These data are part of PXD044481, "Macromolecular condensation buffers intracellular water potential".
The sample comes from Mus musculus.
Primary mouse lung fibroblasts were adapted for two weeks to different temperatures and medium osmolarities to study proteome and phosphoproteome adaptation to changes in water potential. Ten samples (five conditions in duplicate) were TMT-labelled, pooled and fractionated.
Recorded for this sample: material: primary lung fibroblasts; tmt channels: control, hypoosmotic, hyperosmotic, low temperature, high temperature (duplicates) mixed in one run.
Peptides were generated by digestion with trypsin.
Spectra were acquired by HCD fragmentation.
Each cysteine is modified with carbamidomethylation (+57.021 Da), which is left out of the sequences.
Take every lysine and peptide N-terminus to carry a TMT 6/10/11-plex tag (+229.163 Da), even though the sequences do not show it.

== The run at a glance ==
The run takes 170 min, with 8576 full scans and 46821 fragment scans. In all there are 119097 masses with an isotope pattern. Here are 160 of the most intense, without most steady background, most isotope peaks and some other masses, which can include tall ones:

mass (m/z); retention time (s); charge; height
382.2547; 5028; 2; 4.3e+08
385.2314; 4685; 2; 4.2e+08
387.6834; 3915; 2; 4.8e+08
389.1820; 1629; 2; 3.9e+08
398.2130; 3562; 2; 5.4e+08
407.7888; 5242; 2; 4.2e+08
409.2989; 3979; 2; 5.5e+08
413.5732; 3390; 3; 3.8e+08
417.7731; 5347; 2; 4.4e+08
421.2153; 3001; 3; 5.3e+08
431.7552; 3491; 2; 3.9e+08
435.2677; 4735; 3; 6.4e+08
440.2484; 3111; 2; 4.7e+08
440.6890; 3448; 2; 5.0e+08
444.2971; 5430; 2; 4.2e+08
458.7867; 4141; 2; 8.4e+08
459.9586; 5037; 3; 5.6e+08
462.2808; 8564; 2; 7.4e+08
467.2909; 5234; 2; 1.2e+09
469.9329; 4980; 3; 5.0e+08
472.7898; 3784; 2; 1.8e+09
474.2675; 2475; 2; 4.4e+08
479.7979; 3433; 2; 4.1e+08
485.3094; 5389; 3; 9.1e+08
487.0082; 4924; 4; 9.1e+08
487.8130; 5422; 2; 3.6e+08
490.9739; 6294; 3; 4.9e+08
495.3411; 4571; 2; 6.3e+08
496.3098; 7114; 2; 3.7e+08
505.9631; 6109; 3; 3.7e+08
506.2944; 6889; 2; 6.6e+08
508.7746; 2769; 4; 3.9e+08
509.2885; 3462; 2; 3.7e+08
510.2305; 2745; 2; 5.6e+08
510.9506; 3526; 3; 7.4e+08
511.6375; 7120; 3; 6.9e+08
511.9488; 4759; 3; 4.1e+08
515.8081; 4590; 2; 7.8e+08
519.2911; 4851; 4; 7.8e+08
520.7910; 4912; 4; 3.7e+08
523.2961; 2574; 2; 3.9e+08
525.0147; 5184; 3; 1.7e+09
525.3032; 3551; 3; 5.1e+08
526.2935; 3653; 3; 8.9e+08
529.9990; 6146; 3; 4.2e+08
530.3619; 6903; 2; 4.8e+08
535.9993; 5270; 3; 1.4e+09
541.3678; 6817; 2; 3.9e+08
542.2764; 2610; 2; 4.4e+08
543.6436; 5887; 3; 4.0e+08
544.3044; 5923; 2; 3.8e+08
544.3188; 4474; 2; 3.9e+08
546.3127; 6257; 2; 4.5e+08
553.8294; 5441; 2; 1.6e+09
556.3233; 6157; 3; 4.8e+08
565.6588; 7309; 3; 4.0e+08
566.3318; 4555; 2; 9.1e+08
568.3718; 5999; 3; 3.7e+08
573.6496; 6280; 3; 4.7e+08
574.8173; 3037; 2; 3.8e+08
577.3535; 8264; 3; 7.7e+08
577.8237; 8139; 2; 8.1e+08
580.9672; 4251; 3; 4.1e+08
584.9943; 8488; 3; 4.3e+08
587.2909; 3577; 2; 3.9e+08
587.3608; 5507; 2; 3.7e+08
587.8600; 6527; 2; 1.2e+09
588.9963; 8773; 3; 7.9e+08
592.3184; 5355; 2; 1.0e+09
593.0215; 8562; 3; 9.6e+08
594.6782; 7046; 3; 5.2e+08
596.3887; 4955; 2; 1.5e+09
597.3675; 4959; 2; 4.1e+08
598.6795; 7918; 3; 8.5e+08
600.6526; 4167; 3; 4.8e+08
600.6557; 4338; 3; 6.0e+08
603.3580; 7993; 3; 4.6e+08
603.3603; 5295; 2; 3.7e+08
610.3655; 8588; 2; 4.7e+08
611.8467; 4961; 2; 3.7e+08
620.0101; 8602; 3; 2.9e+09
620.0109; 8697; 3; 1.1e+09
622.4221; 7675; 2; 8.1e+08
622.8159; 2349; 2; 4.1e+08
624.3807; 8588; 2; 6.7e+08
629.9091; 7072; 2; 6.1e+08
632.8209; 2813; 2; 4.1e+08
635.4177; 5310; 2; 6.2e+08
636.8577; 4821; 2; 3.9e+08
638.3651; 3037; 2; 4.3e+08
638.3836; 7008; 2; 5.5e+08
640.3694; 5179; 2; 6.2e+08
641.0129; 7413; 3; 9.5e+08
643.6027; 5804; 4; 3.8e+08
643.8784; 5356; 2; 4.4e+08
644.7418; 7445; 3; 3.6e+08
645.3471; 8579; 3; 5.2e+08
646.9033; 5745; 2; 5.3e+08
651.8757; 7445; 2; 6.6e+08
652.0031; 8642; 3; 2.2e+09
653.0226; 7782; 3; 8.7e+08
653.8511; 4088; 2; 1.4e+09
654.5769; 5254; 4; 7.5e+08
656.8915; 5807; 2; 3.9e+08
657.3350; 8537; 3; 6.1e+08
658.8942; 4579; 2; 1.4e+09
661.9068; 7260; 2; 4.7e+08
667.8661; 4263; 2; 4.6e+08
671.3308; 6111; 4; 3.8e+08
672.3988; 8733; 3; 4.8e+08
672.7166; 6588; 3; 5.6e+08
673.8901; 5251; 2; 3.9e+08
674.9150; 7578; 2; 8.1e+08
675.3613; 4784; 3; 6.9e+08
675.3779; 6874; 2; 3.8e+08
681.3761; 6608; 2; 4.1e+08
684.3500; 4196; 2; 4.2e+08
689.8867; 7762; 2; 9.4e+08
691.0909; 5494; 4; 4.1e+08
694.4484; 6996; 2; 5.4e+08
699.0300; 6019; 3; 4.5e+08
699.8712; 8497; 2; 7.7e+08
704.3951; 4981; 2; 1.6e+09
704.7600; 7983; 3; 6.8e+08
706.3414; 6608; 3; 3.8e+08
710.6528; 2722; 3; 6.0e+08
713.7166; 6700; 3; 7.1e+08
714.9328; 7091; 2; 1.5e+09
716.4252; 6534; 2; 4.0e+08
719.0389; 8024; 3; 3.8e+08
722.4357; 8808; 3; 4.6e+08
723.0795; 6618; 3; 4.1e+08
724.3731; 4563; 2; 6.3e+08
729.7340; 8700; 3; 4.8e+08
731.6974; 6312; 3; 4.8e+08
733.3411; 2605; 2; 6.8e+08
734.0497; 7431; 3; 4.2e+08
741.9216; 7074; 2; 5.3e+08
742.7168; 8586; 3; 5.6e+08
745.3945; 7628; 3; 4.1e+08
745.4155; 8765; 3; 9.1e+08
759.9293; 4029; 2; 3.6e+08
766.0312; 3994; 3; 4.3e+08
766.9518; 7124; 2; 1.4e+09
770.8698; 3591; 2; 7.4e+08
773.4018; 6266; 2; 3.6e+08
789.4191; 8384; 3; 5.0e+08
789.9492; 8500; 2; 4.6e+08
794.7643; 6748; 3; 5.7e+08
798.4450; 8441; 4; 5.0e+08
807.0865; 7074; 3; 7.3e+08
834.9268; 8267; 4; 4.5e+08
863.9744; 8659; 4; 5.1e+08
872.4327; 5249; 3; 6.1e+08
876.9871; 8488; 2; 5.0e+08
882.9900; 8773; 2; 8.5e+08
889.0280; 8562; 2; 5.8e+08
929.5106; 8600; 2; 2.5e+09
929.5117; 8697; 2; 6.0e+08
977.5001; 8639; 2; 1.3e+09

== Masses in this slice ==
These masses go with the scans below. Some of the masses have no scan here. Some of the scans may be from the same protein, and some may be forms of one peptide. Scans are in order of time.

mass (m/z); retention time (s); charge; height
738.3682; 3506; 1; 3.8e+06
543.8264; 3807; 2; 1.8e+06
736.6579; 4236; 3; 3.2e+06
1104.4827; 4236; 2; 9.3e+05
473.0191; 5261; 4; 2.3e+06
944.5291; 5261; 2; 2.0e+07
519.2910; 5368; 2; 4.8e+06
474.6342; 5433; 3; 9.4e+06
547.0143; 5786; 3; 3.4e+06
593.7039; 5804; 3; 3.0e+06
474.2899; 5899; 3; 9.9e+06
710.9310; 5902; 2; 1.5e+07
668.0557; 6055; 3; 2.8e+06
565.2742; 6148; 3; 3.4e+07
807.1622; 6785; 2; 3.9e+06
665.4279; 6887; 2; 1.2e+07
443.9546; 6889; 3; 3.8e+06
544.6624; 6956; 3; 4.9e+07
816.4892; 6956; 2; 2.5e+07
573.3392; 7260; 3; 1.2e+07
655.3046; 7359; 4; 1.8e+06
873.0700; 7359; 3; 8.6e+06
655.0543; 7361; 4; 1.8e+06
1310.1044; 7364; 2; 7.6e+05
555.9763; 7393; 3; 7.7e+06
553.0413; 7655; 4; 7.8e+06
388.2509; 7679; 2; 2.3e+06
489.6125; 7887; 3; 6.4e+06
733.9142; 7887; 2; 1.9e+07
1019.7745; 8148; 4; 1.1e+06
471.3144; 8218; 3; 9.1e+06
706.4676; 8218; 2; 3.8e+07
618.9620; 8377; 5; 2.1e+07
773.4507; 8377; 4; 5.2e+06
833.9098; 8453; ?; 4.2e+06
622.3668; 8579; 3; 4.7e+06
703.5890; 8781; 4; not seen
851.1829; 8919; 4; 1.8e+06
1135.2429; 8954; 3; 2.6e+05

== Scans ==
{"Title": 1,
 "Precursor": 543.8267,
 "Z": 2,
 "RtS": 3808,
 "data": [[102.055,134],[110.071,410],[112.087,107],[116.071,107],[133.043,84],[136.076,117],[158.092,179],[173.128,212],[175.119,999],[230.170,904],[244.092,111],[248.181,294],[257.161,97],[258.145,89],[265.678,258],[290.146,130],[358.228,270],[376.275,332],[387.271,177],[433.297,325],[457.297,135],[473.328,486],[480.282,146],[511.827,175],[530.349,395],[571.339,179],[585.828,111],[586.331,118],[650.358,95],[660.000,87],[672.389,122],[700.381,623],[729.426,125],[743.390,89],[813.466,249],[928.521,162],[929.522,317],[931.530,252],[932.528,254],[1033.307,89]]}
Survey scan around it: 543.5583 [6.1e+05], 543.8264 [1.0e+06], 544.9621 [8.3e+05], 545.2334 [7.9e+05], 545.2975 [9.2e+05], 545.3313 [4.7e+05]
Peak assignments:
imm E: 102.055
imm R-NH3: 112.087
y1-NH3: 158.092
y1: 175.119
intact tag: 230.170
y2-NH3: 257.161
b1: 358.228
y3: 387.271
b2: 457.297
b3: 571.339
a4: 672.389
b4: 700.381
y6: 729.426
b5: 813.466
Suggested sequence: QVNELVR (prob. 0.99)
From: Platelet-activating factor acetylhydrolase IB subunit alpha1 (Pafah1b3, Q61205)

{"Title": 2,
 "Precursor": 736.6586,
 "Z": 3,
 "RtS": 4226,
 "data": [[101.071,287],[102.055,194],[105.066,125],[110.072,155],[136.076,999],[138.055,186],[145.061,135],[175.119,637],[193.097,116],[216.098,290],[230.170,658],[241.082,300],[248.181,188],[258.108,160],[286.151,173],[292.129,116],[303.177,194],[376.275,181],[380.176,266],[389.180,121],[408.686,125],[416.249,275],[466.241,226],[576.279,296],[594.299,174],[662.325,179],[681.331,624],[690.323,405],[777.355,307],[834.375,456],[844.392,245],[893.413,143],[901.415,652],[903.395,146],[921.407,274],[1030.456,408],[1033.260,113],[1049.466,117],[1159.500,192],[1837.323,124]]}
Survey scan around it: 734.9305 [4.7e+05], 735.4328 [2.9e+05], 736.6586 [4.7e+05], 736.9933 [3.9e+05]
Peak assignments:
imm Q: 101.071
imm E: 102.055
imm Y: 136.076
SG internal: 145.061
y1: 175.119
SQ internal: 216.098
intact tag: 230.170
QE internal: 258.108
y2-NH3: 286.151
QY internal: 292.129
y2: 303.177
b1: 416.249
y3: 466.241
b2: 576.279
y4: 594.299
a3: 662.325
y5: 681.331
b3: 690.323
b4: 777.355
b5: 834.375
y6: 844.392
a6: 893.413
y7: 901.415
b6-H2O: 903.395
b6: 921.407
y8: 1030.456
b7: 1049.466
y9: 1159.500
Suggested sequence: WCNSGSQEEGYSQYQR (prob. 0.99)
From: THO complex subunit 7 homolog (Thoc7, Q7TMY4)

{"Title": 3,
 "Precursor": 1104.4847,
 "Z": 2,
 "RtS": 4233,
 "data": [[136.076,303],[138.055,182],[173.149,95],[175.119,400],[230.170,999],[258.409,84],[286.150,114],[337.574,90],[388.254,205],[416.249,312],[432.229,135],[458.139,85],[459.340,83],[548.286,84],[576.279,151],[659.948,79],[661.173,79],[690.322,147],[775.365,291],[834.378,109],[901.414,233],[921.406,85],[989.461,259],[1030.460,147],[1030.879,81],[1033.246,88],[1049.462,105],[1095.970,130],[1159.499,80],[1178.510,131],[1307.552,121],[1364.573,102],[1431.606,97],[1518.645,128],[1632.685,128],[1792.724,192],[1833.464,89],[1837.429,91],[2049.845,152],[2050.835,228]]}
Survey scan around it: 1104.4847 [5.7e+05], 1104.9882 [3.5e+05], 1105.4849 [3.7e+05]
Same neutral mass as scan 2, at another charge and at about the same time. Recurring here: that scan's b3, b5, b6, b7, y1, y7, y8 and y9.
Peak assignments:
imm Y: 136.076
y1: 175.119
intact tag: 230.170
y2-NH3: 286.150
a1: 388.254
b1: 416.249
a2: 548.286
b2: 576.279
b3: 690.322
b5: 834.378
y7: 901.414
b6: 921.406
y8: 1030.460
b7: 1049.462
precursor-NH3 2+: 1095.970
y9: 1159.499
b8: 1178.510
b9: 1307.552
b10: 1364.573
y12: 1431.606
y13: 1518.645
y14: 1632.685
y15: 1792.724
Suggested sequence: WCNSGSQEEGYSQYQR (prob. 0.99)
From: THO complex subunit 7 homolog (Thoc7, Q7TMY4)

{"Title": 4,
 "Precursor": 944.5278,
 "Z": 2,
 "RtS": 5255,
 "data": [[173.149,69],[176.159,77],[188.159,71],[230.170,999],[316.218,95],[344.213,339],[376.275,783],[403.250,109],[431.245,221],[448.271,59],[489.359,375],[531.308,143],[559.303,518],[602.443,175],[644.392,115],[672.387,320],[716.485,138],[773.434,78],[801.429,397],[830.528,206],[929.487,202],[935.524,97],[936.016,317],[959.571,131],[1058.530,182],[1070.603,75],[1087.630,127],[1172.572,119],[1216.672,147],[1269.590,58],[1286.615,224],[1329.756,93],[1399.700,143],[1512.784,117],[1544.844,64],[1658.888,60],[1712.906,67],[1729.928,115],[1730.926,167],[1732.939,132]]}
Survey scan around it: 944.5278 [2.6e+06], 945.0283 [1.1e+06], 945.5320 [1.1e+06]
Peak assignments:
intact tag: 230.170
a1: 316.218
b1: 344.213
y1: 376.275
a2: 403.250
b2: 431.245
y2: 489.359
a3: 531.308
b3: 559.303
y3: 602.443
a4: 644.392
b4: 672.387
y4: 716.485
a5: 773.434
b5: 801.429
y5: 830.528
b6: 929.487
precursor-H2O 2+: 935.524
precursor-NH3 2+: 936.016
y6: 959.571
b7: 1058.530
y7-NH3: 1070.603
y7: 1087.630
b8: 1172.572
y8: 1216.672
b9-NH3: 1269.590
b9: 1286.615
y9: 1329.756
b10: 1399.700
b11: 1512.784
y11: 1544.844
Suggested sequence: NSQLEQENNLLK (prob. 0.99)
From: TSC22 domain family protein 1 (Tsc22d1, P62500)

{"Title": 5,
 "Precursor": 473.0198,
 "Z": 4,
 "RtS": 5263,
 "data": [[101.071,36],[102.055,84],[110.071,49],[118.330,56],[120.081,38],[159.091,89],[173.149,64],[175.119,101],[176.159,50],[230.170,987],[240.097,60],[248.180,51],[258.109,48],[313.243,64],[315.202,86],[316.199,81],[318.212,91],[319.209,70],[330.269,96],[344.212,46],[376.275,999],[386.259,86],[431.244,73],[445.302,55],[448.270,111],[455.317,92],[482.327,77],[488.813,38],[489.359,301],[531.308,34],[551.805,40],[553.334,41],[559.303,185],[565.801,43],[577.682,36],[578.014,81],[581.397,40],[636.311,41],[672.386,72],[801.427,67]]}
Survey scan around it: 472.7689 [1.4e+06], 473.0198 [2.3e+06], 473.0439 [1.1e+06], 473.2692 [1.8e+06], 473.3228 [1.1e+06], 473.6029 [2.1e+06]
Peak assignments:
imm Q: 101.071
imm E: 102.055
intact tag: 230.170
b1: 344.212
y1: 376.275
b2: 431.244
y2: 489.359
a3: 531.308
b3: 559.303
b4: 672.386
b5: 801.427
Suggested sequence: NSQLEQENNLLK at M+1 (prob. 0.99)
From: TSC22 domain family protein 1 (Tsc22d1, P62500)

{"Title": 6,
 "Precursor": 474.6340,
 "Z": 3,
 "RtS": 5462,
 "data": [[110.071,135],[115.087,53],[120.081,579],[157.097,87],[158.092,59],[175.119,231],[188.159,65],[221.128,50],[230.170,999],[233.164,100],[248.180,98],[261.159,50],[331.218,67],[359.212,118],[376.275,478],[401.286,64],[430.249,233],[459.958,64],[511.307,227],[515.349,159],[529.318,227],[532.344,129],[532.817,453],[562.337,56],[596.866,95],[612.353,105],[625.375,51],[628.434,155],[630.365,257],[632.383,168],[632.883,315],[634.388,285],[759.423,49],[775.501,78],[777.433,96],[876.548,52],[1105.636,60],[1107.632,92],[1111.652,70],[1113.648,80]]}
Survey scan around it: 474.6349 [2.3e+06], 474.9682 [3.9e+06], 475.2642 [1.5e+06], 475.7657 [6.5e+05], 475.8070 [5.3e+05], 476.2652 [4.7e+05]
Peak assignments:
imm F: 120.081
intact tag: 230.170
FL-CO internal: 233.164
FL internal: 261.159
a1: 331.218
b1: 359.212
y1: 376.275
b2: 430.249
b3-H2O: 511.307
y2-NH3: 515.349
b3: 529.318
y7 2+: 532.344
b4-H2O: 612.353
y3-NH3: 628.434
b4: 630.365
b5-H2O: 759.423
y4-NH3: 775.501
b5: 777.433
y5-NH3: 876.548
Suggested sequence: EAVTFLRK (prob. 0.99)
From: Dihydrolipoyllysine-residue succinyltransferase component of 2-oxoglutarate dehydrogenase complex, mitochondrial (Dlst, Q9D2G2)

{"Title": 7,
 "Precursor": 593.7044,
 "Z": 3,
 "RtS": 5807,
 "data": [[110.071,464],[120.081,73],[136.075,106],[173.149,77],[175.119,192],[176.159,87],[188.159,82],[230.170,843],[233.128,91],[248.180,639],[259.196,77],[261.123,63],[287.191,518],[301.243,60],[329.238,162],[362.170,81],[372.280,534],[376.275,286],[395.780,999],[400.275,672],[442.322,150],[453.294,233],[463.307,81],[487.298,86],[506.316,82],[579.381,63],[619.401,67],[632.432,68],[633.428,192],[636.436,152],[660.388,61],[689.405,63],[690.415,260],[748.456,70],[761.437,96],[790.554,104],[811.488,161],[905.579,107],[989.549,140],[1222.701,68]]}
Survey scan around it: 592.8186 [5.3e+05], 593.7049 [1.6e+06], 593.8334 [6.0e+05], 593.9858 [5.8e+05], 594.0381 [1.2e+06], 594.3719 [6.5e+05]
Peak assignments:
imm Y: 136.075
intact tag: 230.170
PY-CO internal: 233.128
a1: 259.196
PY internal: 261.123
b1: 287.191
PYT internal: 362.170
a2: 372.280
y1: 376.275
y3 2+: 395.780
b2: 400.275
y4 2+: 453.294
b4: 660.388
y8 2+: 690.415
b5: 761.437
y3: 790.554
y4: 905.579
b7: 989.549
Suggested sequence: GIPYTLN(+0.98)GKK (prob. 0.99)
From: Acetoacetyl-CoA synthetase (Aacs, Q9D2R0)

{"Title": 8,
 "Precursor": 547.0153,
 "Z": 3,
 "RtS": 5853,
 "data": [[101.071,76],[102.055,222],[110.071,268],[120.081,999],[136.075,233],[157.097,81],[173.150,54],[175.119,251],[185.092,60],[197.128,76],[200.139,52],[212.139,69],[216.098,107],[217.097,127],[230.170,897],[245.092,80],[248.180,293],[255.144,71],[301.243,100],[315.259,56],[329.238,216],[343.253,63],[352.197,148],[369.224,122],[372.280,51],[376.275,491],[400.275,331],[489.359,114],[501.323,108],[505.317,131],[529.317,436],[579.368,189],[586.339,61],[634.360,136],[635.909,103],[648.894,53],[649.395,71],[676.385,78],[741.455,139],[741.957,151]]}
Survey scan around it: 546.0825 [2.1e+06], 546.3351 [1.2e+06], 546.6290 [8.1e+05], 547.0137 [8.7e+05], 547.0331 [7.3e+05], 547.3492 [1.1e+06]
Peak assignments:
imm E: 102.055
y1: 175.119
intact tag: 230.170
y2-NH3: 255.144
a1: 315.259
b1: 343.253
y3-NH3: 352.197
y3: 369.224
b6 2+: 579.368
b3: 586.339
b7 2+: 635.909
y9 2+: 648.894
y9 2+ isotope: 649.395
Suggested sequence: INETLKLPPR (prob. 0.99)
From: Alpha-parvin (Parva, Q9EPC1)

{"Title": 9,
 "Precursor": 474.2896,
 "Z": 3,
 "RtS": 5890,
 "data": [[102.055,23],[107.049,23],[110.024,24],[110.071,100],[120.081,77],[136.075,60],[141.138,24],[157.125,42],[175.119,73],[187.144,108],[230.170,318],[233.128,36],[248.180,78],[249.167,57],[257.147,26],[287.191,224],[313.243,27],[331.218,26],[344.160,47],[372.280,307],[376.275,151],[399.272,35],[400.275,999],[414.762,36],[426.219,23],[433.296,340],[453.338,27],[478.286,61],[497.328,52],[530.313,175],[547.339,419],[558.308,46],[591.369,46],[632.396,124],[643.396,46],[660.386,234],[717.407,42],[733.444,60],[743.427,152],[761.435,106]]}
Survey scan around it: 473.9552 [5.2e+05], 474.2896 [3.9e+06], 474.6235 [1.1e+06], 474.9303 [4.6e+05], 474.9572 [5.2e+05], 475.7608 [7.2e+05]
Compared with scan 7, this peptide measures about 358.24 Da lighter. The peaks in common include that scan's b1, b2, b4, b5 and y1. Shifted by that mass: that scan's y4 to 547.339 (y3 here).
Peak assignments:
imm Y: 136.075
intact tag: 230.170
b1: 287.191
a2: 372.280
y1: 376.275
b2: 400.275
y2: 433.296
b3: 497.328
y3-NH3: 530.313
y3: 547.339
a4: 632.396
y4-NH3: 643.396
b4: 660.386
a5: 733.444
b5-H2O: 743.427
b5: 761.435
Suggested sequence: GIPYTLNGK (prob. 0.99)
From: Acetoacetyl-CoA synthetase (Aacs, Q9D2R0)

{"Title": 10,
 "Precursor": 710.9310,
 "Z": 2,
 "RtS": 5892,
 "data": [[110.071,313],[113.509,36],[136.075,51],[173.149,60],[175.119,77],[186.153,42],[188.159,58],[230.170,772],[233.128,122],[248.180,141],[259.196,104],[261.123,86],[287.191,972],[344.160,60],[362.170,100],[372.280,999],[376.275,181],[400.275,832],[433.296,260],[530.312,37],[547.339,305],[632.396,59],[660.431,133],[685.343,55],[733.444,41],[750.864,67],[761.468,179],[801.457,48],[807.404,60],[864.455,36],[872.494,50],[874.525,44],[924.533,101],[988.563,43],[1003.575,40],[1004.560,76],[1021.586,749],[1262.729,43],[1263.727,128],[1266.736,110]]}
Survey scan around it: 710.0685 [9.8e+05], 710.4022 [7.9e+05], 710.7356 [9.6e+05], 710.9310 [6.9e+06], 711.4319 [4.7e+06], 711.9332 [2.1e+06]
Same neutral mass as scan 9, at another charge and at about the same time. The peaks in common include that scan's b1, b2, y1, y2 and y3.
Peak assignments:
imm Y: 136.075
intact tag: 230.170
PY-CO internal: 233.128
a1: 259.196
PY internal: 261.123
b1: 287.191
PYT-H2O internal: 344.160
PYT internal: 362.170
a2: 372.280
y1: 376.275
b2: 400.275
y2: 433.296
y3-NH3: 530.312
y3: 547.339
y5: 761.468
b6: 874.525
y6: 924.533
b7: 988.563
y7-H2O: 1003.575
y7-NH3: 1004.560
y7: 1021.586
Suggested sequence: GIPYTLNGK (prob. 0.99)
From: Acetoacetyl-CoA synthetase (Aacs, Q9D2R0)

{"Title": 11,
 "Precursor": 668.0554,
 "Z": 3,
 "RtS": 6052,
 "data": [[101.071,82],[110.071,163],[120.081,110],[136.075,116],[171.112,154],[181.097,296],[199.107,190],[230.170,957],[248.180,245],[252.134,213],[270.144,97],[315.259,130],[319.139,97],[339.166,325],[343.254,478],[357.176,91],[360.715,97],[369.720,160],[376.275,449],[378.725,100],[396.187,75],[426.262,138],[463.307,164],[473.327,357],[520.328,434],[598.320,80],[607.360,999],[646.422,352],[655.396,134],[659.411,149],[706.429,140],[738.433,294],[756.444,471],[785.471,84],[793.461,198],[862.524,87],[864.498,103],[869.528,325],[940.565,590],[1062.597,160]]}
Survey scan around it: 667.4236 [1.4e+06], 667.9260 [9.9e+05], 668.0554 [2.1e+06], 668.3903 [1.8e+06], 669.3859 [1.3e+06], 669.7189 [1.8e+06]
Peak assignments:
PT-CO internal: 171.112
PT-H2O internal: 181.097
PT internal: 199.107
intact tag: 230.170
APT-H2O internal: 252.134
APT internal: 270.144
a1: 315.259
b1: 343.254
PTAS internal: 357.176
y1: 376.275
y2: 463.307
y3: 520.328
y4: 607.360
b5: 655.396
y5: 706.429
b6-H2O: 738.433
b6: 756.444
y6: 793.461
y7: 864.498
b7: 869.528
b8: 940.565
y9: 1062.597
Suggested sequence: IPGTGTLAPTASVSGSK (prob. 0.99)
From: Reticulon-2 (Rtn2, O70622)

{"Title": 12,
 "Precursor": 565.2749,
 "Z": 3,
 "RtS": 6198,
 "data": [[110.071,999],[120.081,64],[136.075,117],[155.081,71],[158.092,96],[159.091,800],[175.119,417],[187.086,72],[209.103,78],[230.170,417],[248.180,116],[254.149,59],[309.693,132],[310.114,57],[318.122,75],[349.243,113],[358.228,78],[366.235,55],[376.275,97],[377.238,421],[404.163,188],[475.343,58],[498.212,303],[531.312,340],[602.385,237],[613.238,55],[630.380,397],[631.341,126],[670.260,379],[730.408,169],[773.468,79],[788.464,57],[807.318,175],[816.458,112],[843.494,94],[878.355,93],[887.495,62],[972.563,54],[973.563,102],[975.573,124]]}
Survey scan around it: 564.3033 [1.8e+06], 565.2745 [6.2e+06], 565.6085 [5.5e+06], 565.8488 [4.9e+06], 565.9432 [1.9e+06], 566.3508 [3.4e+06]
Peak assignments:
imm H: 110.071
imm F: 120.081
imm Y: 136.075
PG internal: 155.081
y1-NH3: 158.092
imm W: 159.091
y1: 175.119
AH internal: 209.103
intact tag: 230.170
PGV internal: 254.149
HGD internal: 310.114
y2-NH3: 318.122
a1: 349.243
b1: 377.238
y6 2+: 404.163
y3: 498.212
b3: 531.312
a4: 602.385
y4: 613.238
b4: 630.380
y5: 670.260
a5: 788.464
y6: 807.318
b5: 816.458
y7: 878.355
b6: 887.495
Suggested sequence: FPGVWAHGDYCR (prob. 0.99)
From: Acetoacetyl-CoA synthetase (Aacs, Q9D2R0)
Probably co-isolated: QMAAVLLR (2+), giving b4 631.341, b5 730.408, y7 773.468, b6 843.494

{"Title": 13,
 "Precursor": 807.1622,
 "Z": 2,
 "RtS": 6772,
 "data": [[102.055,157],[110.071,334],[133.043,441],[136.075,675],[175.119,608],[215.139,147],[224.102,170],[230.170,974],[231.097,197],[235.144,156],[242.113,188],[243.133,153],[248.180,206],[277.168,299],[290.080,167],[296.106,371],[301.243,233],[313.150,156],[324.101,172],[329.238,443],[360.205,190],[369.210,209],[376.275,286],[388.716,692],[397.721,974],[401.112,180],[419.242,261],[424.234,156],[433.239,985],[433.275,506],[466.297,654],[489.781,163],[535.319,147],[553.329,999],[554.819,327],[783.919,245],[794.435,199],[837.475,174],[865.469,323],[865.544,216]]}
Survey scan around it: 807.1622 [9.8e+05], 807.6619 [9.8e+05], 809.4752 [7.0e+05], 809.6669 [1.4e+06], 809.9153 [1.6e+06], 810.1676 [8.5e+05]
Peak assignments: nothing assigned
Suggested sequence: not identified

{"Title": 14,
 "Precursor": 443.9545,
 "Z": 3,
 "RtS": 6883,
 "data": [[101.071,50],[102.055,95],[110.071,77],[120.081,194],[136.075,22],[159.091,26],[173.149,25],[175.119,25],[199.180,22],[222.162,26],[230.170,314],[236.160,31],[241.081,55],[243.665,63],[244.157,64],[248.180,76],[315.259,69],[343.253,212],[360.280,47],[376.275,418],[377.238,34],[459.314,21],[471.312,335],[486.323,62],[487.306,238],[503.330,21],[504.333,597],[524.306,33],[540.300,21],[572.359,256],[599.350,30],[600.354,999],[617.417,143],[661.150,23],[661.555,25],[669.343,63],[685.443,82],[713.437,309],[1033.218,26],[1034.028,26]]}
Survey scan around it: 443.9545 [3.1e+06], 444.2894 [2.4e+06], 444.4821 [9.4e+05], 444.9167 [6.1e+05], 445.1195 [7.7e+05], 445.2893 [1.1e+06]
Peak assignments:
imm Q: 101.071
imm E: 102.055
intact tag: 230.170
y2-NH3 2+: 244.157
a1: 315.259
b1: 343.253
y1: 376.275
b2: 471.312
y2-H2O: 486.323
y2-NH3: 487.306
y2: 504.333
a3: 572.359
b3: 600.354
y3: 617.417
a4: 685.443
b4: 713.437
Suggested sequence: LQELIQK (prob. 0.85); or LQEILQK (prob. 0.10)
The I/L forms fit the peaks equally well.
From: Importin-5 (Ipo5, Q8BKC5) (or a close relative)

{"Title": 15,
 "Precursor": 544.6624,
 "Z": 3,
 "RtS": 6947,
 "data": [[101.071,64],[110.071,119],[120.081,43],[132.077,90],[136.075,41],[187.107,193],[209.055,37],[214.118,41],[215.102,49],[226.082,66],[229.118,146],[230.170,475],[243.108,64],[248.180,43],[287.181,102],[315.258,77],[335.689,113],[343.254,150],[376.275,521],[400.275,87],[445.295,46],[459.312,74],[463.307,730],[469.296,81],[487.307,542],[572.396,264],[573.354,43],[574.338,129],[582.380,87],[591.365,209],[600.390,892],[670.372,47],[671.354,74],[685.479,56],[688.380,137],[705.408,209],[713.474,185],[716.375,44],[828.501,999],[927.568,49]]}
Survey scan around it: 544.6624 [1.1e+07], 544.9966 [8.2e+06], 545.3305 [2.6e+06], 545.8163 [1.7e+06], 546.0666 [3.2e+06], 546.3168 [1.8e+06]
Peak assignments:
imm Q: 101.071
DV-CO internal: 187.107
VN internal: 214.118
DV internal: 215.102
ID internal: 229.118
intact tag: 230.170
NQ internal: 243.108
y3-H2O 2+: 287.181
a1: 315.258
b1: 343.254
y1: 376.275
b2: 400.275
y2-H2O: 445.295
a3: 459.312
y2: 463.307
b3-H2O: 469.296
b3: 487.307
a4: 572.396
y3-H2O: 573.354
y3-NH3: 574.338
b4-H2O: 582.380
y3: 591.365
b4: 600.390
a5: 685.479
y4-NH3: 688.380
y4: 705.408
b5: 713.474
b6: 828.501
b7: 927.568
Suggested sequence: IGSLIDVNQSK (prob. 0.99)
From: Protein mago nashi homolog 2 (Magohb, Q9CQL1) (or a close relative)

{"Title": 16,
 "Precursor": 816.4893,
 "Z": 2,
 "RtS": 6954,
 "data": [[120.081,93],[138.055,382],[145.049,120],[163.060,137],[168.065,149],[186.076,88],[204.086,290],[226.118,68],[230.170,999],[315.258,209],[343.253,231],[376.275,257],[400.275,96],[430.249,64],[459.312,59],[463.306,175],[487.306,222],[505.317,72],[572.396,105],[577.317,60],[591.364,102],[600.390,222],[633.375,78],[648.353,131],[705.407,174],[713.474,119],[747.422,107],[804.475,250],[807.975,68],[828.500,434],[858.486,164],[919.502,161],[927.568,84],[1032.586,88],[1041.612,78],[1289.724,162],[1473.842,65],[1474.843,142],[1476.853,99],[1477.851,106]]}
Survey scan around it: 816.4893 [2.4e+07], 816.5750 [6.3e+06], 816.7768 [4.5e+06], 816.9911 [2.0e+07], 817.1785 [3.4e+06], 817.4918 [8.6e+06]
Same neutral mass as scan 15, in a different charge state and at about the same time. The peaks in common include that scan's b4, b5, b6, b7, y1, y2, y3 and y4.
Peak assignments:
intact tag: 230.170
a1: 315.258
b1: 343.253
y1: 376.275
b2: 400.275
a3: 459.312
y2: 463.306
b3: 487.306
a4: 572.396
y3: 591.364
b4: 600.390
y4: 705.407
b5: 713.474
y5: 804.475
precursor-NH3 2+: 807.975
b6: 828.500
y6: 919.502
b7: 927.568
y7: 1032.586
b8: 1041.612
y10: 1289.724
Suggested sequence: IGSLIDVNQSK (prob. 0.99)
From: Protein mago nashi homolog 2 (Magohb, Q9CQL1) (or a close relative)

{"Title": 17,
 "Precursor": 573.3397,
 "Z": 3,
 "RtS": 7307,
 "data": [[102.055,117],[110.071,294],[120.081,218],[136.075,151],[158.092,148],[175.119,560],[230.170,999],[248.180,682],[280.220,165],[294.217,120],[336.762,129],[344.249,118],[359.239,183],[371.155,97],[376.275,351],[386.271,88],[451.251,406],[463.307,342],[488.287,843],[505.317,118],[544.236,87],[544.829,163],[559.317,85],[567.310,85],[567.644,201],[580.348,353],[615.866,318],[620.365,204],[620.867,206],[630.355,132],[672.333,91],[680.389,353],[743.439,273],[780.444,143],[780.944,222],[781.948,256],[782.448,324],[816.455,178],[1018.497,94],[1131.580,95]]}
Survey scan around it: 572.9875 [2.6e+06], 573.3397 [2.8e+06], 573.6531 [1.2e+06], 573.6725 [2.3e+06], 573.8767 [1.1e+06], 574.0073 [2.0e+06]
Peak assignments:
imm E: 102.055
y1-NH3: 158.092
y1: 175.119
intact tag: 230.170
b1 2+: 294.217
y3: 359.239
b5 2+: 544.829
y5: 559.317
b6 2+: 580.348
b7 2+: 615.866
y6: 630.355
b8 2+: 680.389
y7: 743.439
y9: 1018.497
y10: 1131.580
Suggested sequence: KICDIAAELAR (prob. 0.99)
From: Importin-5 (Ipo5, Q8BKC5)

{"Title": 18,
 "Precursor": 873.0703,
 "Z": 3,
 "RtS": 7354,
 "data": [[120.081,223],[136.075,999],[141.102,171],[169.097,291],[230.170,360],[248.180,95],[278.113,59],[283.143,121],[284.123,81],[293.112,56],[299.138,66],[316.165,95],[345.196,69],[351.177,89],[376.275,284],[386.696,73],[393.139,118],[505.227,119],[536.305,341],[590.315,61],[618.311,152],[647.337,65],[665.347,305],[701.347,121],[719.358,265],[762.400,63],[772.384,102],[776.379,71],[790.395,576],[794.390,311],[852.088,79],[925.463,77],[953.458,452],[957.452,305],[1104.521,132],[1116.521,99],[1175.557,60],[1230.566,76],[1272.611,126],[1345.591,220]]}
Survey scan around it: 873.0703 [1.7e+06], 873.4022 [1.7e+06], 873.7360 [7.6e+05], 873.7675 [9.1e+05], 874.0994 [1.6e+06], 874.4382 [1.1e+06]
Peak assignments:
imm F: 120.081
imm Y: 136.075
PA-CO internal: 141.102
PA internal: 169.097
intact tag: 230.170
YN internal: 278.113
DPA internal: 284.123
YE internal: 293.112
PAF internal: 316.165
b1: 345.196
y1: 376.275
YND internal: 393.139
b2: 505.227
y2: 536.305
a3: 590.315
b3: 618.311
y3-H2O: 647.337
y3: 665.347
b4-H2O: 701.347
b4: 719.358
a5: 762.400
b5-H2O: 772.384
y4-H2O: 776.379
b5: 790.395
y4: 794.390
a6: 925.463
b6: 953.458
y5: 957.452
y6: 1104.521
b7: 1116.521
y7: 1175.557
b8: 1230.566
y8: 1272.611
b9: 1345.591
Suggested sequence: DCLTAYYNDPAFYEECK (prob. 0.99)
From: COX assembly mitochondrial protein homolog (Cmc1, Q9CPZ8)

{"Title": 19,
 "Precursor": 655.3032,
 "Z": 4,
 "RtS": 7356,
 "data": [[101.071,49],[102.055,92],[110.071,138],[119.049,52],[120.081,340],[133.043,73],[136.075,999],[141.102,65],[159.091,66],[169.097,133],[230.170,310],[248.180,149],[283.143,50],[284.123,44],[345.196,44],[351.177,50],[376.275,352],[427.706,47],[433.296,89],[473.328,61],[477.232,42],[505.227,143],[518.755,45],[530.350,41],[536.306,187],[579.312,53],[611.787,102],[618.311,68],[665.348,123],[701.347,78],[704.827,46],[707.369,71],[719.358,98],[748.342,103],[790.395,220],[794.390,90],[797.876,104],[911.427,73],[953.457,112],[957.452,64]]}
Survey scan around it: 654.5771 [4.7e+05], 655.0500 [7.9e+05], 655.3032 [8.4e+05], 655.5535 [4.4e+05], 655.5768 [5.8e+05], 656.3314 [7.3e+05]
Peak assignments:
imm E: 102.055
imm F: 120.081
imm C(cam): 133.043
imm Y: 136.075
PA-CO internal: 141.102
PA internal: 169.097
intact tag: 230.170
DPA internal: 284.123
b1: 345.196
y1: 376.275
a2: 477.232
b2: 505.227
y2: 536.306
b3: 618.311
y3: 665.348
b4-H2O: 701.347
b4: 719.358
b5: 790.395
y4: 794.390
b6: 953.457
y5: 957.452
Suggested sequence: DCLTAYYNDPAFYEECK at M+1 (prob. 0.80); or DCLTAYYN(+0.98)DPAFYEECK (prob. 0.20)
A deamidated peptide is hard to tell from a heavier isotope of the unmodified one.
From: COX assembly mitochondrial protein homolog (Cmc1, Q9CPZ8)

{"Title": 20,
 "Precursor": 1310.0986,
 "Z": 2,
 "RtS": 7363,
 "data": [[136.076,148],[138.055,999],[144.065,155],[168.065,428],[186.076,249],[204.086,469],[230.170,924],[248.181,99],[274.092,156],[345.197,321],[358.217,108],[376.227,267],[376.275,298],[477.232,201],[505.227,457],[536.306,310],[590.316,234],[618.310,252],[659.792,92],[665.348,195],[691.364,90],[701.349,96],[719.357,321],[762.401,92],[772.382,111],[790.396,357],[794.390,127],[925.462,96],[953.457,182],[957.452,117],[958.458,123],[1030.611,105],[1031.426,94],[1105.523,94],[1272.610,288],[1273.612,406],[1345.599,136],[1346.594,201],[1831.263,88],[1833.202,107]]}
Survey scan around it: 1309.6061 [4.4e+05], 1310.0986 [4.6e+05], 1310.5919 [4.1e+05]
Peak assignments:
imm Y: 136.076
intact tag: 230.170
b1: 345.197
y1: 376.275
a2: 477.232
b2: 505.227
y2: 536.306
a3: 590.316
b3: 618.310
y3: 665.348
a4: 691.364
b4-H2O: 701.349
b4: 719.357
a5: 762.401
b5-H2O: 772.382
b5: 790.396
y4: 794.390
a6: 925.462
b6: 953.457
y5: 957.452
y5 isotope: 958.458
y8: 1272.610
y8 isotope: 1273.612
b9: 1345.599
b9 isotope: 1346.594
Suggested sequence: DCLTAYYNDPAFYEECK at M+2 (prob. 0.55); or DCLTAYYN(+0.98)DPAFYEECK at M+1 (prob. 0.45)
A deamidated peptide is hard to tell from a heavier isotope of the unmodified one.
From: COX assembly mitochondrial protein homolog (Cmc1, Q9CPZ8)

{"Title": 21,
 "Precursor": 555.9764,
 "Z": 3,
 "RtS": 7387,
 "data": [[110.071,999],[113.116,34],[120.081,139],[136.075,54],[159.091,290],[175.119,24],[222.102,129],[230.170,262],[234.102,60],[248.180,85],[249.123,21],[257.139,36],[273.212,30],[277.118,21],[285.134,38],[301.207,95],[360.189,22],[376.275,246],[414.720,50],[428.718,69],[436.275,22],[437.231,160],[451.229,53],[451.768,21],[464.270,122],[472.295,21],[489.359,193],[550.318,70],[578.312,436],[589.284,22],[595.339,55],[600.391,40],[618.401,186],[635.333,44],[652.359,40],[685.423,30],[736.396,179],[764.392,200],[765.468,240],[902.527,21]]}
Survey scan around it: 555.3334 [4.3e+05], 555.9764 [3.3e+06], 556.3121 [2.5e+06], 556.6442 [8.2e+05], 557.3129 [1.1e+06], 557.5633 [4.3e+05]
Peak assignments:
imm H: 110.071
imm F: 120.081
imm Y: 136.075
imm W: 159.091
intact tag: 230.170
FE-CO internal: 249.123
HF-CO internal: 257.139
a1: 273.212
FE internal: 277.118
HF internal: 285.134
b1: 301.207
y1: 376.275
a2: 436.275
b5 2+: 451.229
y5 2+: 451.768
b2: 464.270
y2: 489.359
a3: 550.318
b3: 578.312
b7 2+: 589.284
y3-H2O: 600.391
y3: 618.401
a4: 736.396
b4: 764.392
y4: 765.468
y5: 902.527
Suggested sequence: AYNWHFELK (prob. 0.99)
From: Major vault protein (Mvp, Q9EQK5)

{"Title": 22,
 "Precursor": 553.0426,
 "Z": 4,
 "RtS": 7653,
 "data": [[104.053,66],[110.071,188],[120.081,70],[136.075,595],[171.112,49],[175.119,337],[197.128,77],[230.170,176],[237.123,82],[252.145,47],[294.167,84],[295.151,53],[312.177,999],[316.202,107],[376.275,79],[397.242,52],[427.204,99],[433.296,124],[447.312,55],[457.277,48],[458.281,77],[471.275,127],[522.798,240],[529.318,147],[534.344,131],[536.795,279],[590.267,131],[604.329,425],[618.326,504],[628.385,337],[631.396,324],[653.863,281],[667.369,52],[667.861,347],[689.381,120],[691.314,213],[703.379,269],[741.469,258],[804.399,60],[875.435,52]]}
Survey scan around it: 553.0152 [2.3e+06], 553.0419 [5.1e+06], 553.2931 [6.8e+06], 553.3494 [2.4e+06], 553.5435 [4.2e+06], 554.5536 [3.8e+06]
Peak assignments:
imm M: 104.053
imm H: 110.071
imm Y: 136.075
VA internal: 171.112
y1: 175.119
intact tag: 230.170
y2-H2O: 294.167
y2-NH3: 295.151
y2: 312.177
b5-NH3 2+: 397.242
y3: 427.204
b2: 458.281
b6 2+: 471.275
b7 2+: 536.795
y4: 590.267
b8 2+: 618.326
b9 2+: 667.861
y5: 691.314
b10 2+: 703.379
y6: 804.399
y7: 875.435
Suggested sequence: VEVRPMMYVALTYDHR (prob. 0.99)
From: Dihydrolipoyllysine-residue succinyltransferase component of 2-oxoglutarate dehydrogenase complex, mitochondrial (Dlst, Q9D2G2)

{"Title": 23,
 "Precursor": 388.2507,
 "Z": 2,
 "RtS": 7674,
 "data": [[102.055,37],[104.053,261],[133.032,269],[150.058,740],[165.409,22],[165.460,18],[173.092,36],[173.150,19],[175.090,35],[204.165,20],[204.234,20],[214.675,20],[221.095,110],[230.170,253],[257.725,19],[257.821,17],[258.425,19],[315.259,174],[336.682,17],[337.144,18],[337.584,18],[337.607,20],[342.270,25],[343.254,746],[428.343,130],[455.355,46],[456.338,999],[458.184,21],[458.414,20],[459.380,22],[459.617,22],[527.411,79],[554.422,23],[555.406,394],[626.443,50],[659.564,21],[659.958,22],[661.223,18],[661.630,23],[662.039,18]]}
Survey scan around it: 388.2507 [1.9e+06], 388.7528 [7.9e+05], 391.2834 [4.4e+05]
Peak assignments: nothing assigned
Suggested sequence: unidentified

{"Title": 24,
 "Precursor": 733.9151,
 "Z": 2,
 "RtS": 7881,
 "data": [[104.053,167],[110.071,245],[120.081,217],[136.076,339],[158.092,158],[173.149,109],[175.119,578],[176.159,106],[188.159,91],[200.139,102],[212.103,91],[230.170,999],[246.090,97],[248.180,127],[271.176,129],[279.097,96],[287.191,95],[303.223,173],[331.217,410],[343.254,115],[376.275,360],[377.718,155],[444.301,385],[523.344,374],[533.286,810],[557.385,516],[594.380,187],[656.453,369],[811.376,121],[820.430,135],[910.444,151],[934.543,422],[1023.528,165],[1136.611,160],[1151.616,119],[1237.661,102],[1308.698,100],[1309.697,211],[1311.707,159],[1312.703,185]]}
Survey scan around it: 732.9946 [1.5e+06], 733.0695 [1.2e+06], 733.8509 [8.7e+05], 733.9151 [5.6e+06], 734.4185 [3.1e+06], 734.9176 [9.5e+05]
Peak assignments:
imm M: 104.053
imm Y: 136.076
y1-NH3: 158.092
y1: 175.119
intact tag: 230.170
MN internal: 246.090
y2-NH3: 271.176
YD internal: 279.097
a1: 303.223
b1: 331.217
b2: 444.301
y4: 533.286
b3: 557.385
b4: 656.453
y6: 811.376
y7: 910.444
b6: 934.543
y8: 1023.528
y9: 1136.611
Suggested sequence: TLLVYDMNLR (prob. 0.99)
From: THO complex subunit 7 homolog (Thoc7, Q7TMY4)

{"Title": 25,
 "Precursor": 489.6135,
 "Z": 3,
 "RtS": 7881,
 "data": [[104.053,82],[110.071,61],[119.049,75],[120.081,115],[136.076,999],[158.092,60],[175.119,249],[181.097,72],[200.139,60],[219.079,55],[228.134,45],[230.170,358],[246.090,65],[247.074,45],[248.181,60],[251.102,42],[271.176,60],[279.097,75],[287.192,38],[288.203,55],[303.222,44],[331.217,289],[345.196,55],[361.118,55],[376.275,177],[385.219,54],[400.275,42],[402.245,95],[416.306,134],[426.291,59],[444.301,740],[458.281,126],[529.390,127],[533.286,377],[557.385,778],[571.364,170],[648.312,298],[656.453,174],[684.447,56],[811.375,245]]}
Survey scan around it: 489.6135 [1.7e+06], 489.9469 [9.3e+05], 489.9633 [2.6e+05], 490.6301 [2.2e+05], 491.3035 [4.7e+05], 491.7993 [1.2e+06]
The same neutral mass as scan 24, at another charge and at about the same time. The peaks in common include that scan's b1, b2, b3, b4, y1, y4 and y6.
Peak assignments:
imm M: 104.053
imm Y: 136.076
y1-NH3: 158.092
y1: 175.119
NL-CO internal: 200.139
DM-CO internal: 219.079
NL internal: 228.134
intact tag: 230.170
MN internal: 246.090
DM internal: 247.074
YD-CO internal: 251.102
y2-NH3: 271.176
YD internal: 279.097
y2: 288.203
a1: 303.222
b1: 331.217
DMN internal: 361.118
y3-NH3: 385.219
y3: 402.245
a2: 416.306
b2-H2O: 426.291
b2: 444.301
a3: 529.390
y4: 533.286
b3: 557.385
y5: 648.312
b4: 656.453
y6: 811.375
Suggested sequence: TLLVYDMNLR (prob. 0.99)
From: THO complex subunit 7 homolog (Thoc7, Q7TMY4)

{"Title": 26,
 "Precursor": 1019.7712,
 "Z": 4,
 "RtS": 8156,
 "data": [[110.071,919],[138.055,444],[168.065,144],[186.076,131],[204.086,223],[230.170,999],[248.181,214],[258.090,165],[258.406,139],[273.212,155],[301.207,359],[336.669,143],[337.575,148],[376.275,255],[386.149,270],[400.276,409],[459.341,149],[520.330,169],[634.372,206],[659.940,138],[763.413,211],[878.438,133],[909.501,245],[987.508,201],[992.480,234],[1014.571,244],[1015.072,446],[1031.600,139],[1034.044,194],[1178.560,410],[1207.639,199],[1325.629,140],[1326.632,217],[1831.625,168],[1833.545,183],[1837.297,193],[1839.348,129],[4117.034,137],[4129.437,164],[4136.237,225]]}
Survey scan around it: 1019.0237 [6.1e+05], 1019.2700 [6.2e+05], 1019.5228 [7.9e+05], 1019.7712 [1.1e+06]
Peak assignments:
imm H: 110.071
intact tag: 230.170
PC internal: 258.090
a1: 273.212
b1: 301.207
y1: 376.275
PCQ internal: 386.149
b2: 400.276
y3: 520.330
y4: 634.372
y5: 763.413
y6: 878.438
b13 2+: 909.501
b8: 987.508
y7: 992.480
b15 2+: 1014.571
b15 2+ isotope: 1015.072
y8: 1178.560
y9: 1325.629
y9 isotope: 1326.632
Suggested sequence: AVWGASGELVCTKPIPCQPTHFWNDENGSK at M+3 (prob. 0.85); or AVWGASGELVCTKPIPCQ(+0.98)PTHFWNDENGSK at M+2 (prob. 0.05)
A deamidated peptide is hard to tell from a heavier isotope of the unmodified one.
From: Acetoacetyl-CoA synthetase (Aacs, Q9D2R0)

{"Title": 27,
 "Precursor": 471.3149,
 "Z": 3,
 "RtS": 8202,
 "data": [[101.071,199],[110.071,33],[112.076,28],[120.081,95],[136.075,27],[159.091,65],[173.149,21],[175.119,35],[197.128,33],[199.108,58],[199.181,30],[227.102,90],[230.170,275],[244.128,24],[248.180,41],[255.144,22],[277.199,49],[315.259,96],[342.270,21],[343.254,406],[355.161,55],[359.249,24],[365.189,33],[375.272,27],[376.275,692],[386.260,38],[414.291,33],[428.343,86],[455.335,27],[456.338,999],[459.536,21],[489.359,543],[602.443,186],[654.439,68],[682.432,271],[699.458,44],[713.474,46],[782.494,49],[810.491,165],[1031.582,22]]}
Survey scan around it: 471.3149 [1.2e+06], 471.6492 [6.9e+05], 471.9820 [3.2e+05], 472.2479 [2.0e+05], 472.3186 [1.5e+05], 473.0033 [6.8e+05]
Peak assignments:
imm Q: 101.071
PE-CO internal: 199.108
PE internal: 227.102
intact tag: 230.170
a1: 315.259
b1: 343.254
PEQ internal: 355.161
y1-NH3: 359.249
y1: 376.275
a2: 428.343
b2: 456.338
y2: 489.359
y3: 602.443
a4: 654.439
b4: 682.432
y4-NH3: 713.474
a5: 782.494
b5: 810.491
Suggested sequence: LLPEQLIK (prob. 0.85); or ILPEQIIK (prob. 0.10)
The I/L forms fit the peaks equally well.
From: MKIAA0225 protein (Nup205, Q6ZQG1)

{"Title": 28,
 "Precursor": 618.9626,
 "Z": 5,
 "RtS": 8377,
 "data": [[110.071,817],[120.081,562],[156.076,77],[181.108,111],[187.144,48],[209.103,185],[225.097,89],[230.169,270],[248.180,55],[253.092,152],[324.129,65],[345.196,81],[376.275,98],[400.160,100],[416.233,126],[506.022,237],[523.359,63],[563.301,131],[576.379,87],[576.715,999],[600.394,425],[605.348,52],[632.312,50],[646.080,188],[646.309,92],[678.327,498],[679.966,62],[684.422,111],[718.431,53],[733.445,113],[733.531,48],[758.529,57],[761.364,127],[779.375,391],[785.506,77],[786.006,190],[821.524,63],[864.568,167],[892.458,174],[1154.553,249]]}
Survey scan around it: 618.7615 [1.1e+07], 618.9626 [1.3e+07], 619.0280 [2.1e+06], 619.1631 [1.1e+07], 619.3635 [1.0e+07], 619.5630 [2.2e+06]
Peak assignments:
imm H: 110.071
imm F: 120.081
HA-CO internal: 181.108
HA internal: 209.103
DH-CO internal: 225.097
intact tag: 230.169
DH internal: 253.092
DHA internal: 324.129
b1: 345.196
y1: 376.275
FDH internal: 400.160
b2: 416.233
y7 3+: 506.022
y5 2+: 523.359
b3: 563.301
y9 3+: 576.715
y10 3+: 600.394
y11 3+: 646.080
b9 2+: 646.309
b4: 678.327
y12 3+: 684.422
y13 3+: 733.445
y2: 733.531
y7 2+: 758.529
b5-H2O: 761.364
b5: 779.375
y9 2+: 864.568
b6: 892.458
b8: 1154.553
Suggested sequence: DAFDTLFDHAPDKLNVVKK at M+1 (prob. 0.99)
From: Alpha-parvin (Parva, Q9EPC1)

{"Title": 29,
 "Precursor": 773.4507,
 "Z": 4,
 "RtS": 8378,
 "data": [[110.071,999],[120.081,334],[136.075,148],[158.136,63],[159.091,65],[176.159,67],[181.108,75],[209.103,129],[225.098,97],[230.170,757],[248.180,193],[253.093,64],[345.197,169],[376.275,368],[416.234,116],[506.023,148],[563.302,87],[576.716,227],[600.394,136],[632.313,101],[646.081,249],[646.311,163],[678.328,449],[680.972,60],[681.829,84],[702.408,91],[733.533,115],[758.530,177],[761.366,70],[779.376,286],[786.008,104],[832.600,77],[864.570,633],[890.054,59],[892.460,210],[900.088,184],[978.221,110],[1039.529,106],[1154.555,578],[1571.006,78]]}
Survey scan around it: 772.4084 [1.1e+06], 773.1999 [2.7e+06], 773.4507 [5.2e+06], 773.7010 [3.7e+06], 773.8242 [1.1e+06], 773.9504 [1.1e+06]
Peak assignments:
imm H: 110.071
imm F: 120.081
HA-CO internal: 181.108
HA internal: 209.103
DH-CO internal: 225.098
intact tag: 230.170
DH internal: 253.093
b1: 345.197
y1: 376.275
b2: 416.234
y7 3+: 506.023
b3: 563.302
y9 3+: 576.716
y10 3+: 600.394
y11 3+: 646.081
b9 2+: 646.311
b4: 678.328
b10 2+: 681.829
y2: 733.533
y7 2+: 758.530
b5-H2O: 761.366
b5: 779.376
y3: 832.600
y9 2+: 864.570
b6: 892.460
y10 2+: 900.088
b7: 1039.529
b8: 1154.555
Suggested sequence: DAFDTLFDHAPDKLNVVKK at M+1 (prob. 0.99)
From: Alpha-parvin (Parva, Q9EPC1)

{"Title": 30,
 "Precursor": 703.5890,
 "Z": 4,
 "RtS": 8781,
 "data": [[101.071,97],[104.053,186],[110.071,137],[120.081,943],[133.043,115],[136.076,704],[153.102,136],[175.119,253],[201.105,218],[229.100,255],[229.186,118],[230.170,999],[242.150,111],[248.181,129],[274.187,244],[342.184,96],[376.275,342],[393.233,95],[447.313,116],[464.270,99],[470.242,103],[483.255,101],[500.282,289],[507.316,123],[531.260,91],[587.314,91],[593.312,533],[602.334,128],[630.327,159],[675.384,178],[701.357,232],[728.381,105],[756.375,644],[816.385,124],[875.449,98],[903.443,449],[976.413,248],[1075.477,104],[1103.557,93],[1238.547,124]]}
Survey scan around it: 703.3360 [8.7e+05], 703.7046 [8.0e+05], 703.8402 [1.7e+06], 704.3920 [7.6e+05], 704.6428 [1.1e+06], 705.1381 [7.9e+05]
Peak assignments:
imm Q: 101.071
imm M: 104.053
imm F: 120.081
imm C(cam): 133.043
imm Y: 136.076
y1: 175.119
PM-CO internal: 201.105
PM internal: 229.100
intact tag: 230.170
LQ internal: 242.150
y2: 274.187
PML internal: 342.184
b1: 393.233
b2: 464.270
PMLQ internal: 470.242
y4-NH3: 483.255
y4: 500.282
y5: 587.314
b3: 593.312
y6: 701.357
a4: 728.381
b4: 756.375
y7: 816.385
a5: 875.449
b5: 903.443
y8: 976.413
y9: 1075.477
b7: 1103.557
y10: 1238.547
Suggested sequence: YAEYFISPMLQYVCDNSPEVR at M+1 (prob. 0.98)
From: Importin-5 (Ipo5, Q8BKC5)

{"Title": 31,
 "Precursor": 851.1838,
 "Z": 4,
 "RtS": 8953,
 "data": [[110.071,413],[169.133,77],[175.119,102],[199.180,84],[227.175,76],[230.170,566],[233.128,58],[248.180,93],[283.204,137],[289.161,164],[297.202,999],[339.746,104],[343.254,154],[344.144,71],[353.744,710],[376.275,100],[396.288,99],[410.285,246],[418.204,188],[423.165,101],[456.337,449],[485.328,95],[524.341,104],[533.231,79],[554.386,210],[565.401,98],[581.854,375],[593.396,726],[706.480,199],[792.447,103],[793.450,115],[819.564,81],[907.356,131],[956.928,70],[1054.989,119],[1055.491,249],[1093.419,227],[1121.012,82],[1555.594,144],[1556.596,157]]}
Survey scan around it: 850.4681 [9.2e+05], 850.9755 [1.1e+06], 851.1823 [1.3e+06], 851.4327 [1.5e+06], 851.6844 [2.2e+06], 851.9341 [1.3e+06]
Peak assignments:
imm H: 110.071
y1: 175.119
LL-CO internal: 199.180
LL internal: 227.175
intact tag: 230.170
y2: 289.161
b3 2+: 297.202
b1: 343.254
LDD internal: 344.144
b4 2+: 353.744
b5 2+: 410.285
y3: 418.204
b2: 456.337
b7 2+: 524.341
y4: 533.231
PVK internal: 554.386
a3: 565.401
b8 2+: 581.854
b3: 593.396
b4: 706.480
b5: 819.564
y8: 907.356
y15 2+: 956.928
y17 2+: 1054.989
y17 2+ isotope: 1055.491
y10: 1093.419
y14: 1555.594
y14 isotope: 1556.596
Suggested sequence: LLHLLLDDMPVKPYSDGEGGMEDENR (prob. 0.99)
From: MKIAA0225 protein (Nup205, Q6ZQG1)

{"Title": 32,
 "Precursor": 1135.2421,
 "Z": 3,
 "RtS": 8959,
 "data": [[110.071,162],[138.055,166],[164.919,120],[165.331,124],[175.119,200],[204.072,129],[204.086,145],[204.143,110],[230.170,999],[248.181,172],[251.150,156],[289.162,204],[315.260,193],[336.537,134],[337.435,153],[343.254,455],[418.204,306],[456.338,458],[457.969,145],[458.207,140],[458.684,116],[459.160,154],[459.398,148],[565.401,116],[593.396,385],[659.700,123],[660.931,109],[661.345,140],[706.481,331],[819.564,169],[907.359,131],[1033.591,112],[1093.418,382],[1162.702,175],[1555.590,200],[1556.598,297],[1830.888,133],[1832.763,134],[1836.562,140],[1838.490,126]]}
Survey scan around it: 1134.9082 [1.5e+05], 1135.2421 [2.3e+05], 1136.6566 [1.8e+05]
Peak assignments:
imm H: 110.071
y1: 175.119
intact tag: 230.170
LH internal: 251.150
y2: 289.162
a1: 315.260
b1: 343.254
y3: 418.204
b2: 456.338
a3: 565.401
b3: 593.396
b4: 706.481
b5: 819.564
y8: 907.359
y10: 1093.418
b8: 1162.702
y14: 1555.590
y14 isotope: 1556.598
Suggested sequence: LLHLLLDDMPVKPYSDGEGGMEDENR at M+2 (prob. 0.90)
From: MKIAA0225 protein (Nup205, Q6ZQG1)

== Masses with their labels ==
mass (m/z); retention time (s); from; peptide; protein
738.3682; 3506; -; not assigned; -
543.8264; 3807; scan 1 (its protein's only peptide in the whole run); QVNELVR; Pafah1b3 (rests on one peptide)
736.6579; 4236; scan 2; WCNSGSQEEGYSQYQR; Thoc7
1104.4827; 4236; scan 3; WCNSGSQEEGYSQYQR; Thoc7
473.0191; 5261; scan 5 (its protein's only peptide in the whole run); NSQLEQENNLLK at M+1; Tsc22d1 (rests on one peptide)
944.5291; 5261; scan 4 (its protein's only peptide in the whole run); NSQLEQENNLLK; Tsc22d1 (rests on one peptide)
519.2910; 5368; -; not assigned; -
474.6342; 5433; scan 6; EAVTFLRK; Dlst
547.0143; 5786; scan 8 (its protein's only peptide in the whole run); INETLKLPPR; Parva (rests on one peptide)
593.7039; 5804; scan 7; GIPYTLN(+0.98)GKK; Aacs
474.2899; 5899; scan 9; GIPYTLNGK; Aacs
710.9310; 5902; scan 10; GIPYTLNGK; Aacs
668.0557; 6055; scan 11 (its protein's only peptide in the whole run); IPGTGTLAPTASVSGSK; Rtn2 (rests on one peptide)
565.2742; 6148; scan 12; FPGVWAHGDYCR; Aacs
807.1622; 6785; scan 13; not assigned; -
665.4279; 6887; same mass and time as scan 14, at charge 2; LQELIQK; Ipo5 (or a close relative)
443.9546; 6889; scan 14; LQELIQK; Ipo5 (or a close relative)
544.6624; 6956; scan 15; IGSLIDVNQSK; Magohb (or a close relative)
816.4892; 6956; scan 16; IGSLIDVNQSK; Magohb (or a close relative)
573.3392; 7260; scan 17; KICDIAAELAR; Ipo5
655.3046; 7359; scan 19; DCLTAYYNDPAFYEECK at M+1 (uncertain); Cmc1
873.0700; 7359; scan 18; DCLTAYYNDPAFYEECK; Cmc1
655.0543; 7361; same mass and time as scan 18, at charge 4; DCLTAYYNDPAFYEECK; Cmc1
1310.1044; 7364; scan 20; DCLTAYYNDPAFYEECK at M+2 (uncertain); Cmc1
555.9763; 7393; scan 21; AYNWHFELK; Mvp
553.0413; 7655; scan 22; VEVRPMMYVALTYDHR; Dlst
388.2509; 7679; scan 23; not assigned; -
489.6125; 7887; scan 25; TLLVYDMNLR; Thoc7
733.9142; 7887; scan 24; TLLVYDMNLR; Thoc7
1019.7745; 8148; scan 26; AVWGASGELVCTKPIPCQPTHFWNDENGSK at M+3; Aacs
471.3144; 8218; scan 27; LLPEQLIK; Nup205
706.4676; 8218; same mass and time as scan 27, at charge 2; LLPEQLIK; Nup205
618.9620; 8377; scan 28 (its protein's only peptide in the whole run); DAFDTLFDHAPDKLNVVKK at M+1; Parva (rests on one peptide)
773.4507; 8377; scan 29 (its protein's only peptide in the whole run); DAFDTLFDHAPDKLNVVKK at M+1; Parva (rests on one peptide)
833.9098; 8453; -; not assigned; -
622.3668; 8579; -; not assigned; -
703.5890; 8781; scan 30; YAEYFISPMLQYVCDNSPEVR at M+1; Ipo5
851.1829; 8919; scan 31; LLHLLLDDMPVKPYSDGEGGMEDENR; Nup205
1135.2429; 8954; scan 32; LLHLLLDDMPVKPYSDGEGGMEDENR at M+2; Nup205

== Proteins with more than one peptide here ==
- Scans 2, 3, 24 and 25: 2 peptides of THO complex subunit 7 homolog (Thoc7, Q7TMY4). These scans cover residues 37-52 and 67-76 of its 204 residues.
- Scans 6 and 22: 2 peptides of Dihydrolipoyllysine-residue succinyltransferase component of 2-oxoglutarate dehydrogenase complex, mitochondrial (Dlst, Q9D2G2). These scans cover residues 411-426 and 432-439 of its 454 residues.
- Scans 7, 9, 10, 12 and 26: 4 peptides of Acetoacetyl-CoA synthetase (Aacs, Q9D2R0). These scans cover residues 477-506, 515-526 and 625-634 of its 672 residues.
- Scans 8, 28 and 29: 2 peptides of Alpha-parvin (Parva, Q9EPC1). These scans cover residues 164-173 and 248-266 of its 372 residues.
- Scans 14, 17 and 30: 3 peptides of Importin-5 (Ipo5, Q8BKC5). These scans cover residues 108-118, 497-503 and 902-922 of its 1097 residues. 1 of the peptides could also come from a close relative.
- Scans 27, 31 and 32: 2 peptides of MKIAA0225 protein (Nup205, Q6ZQG1). These scans cover residues 144-151 and 1198-1223 of its 2067 residues.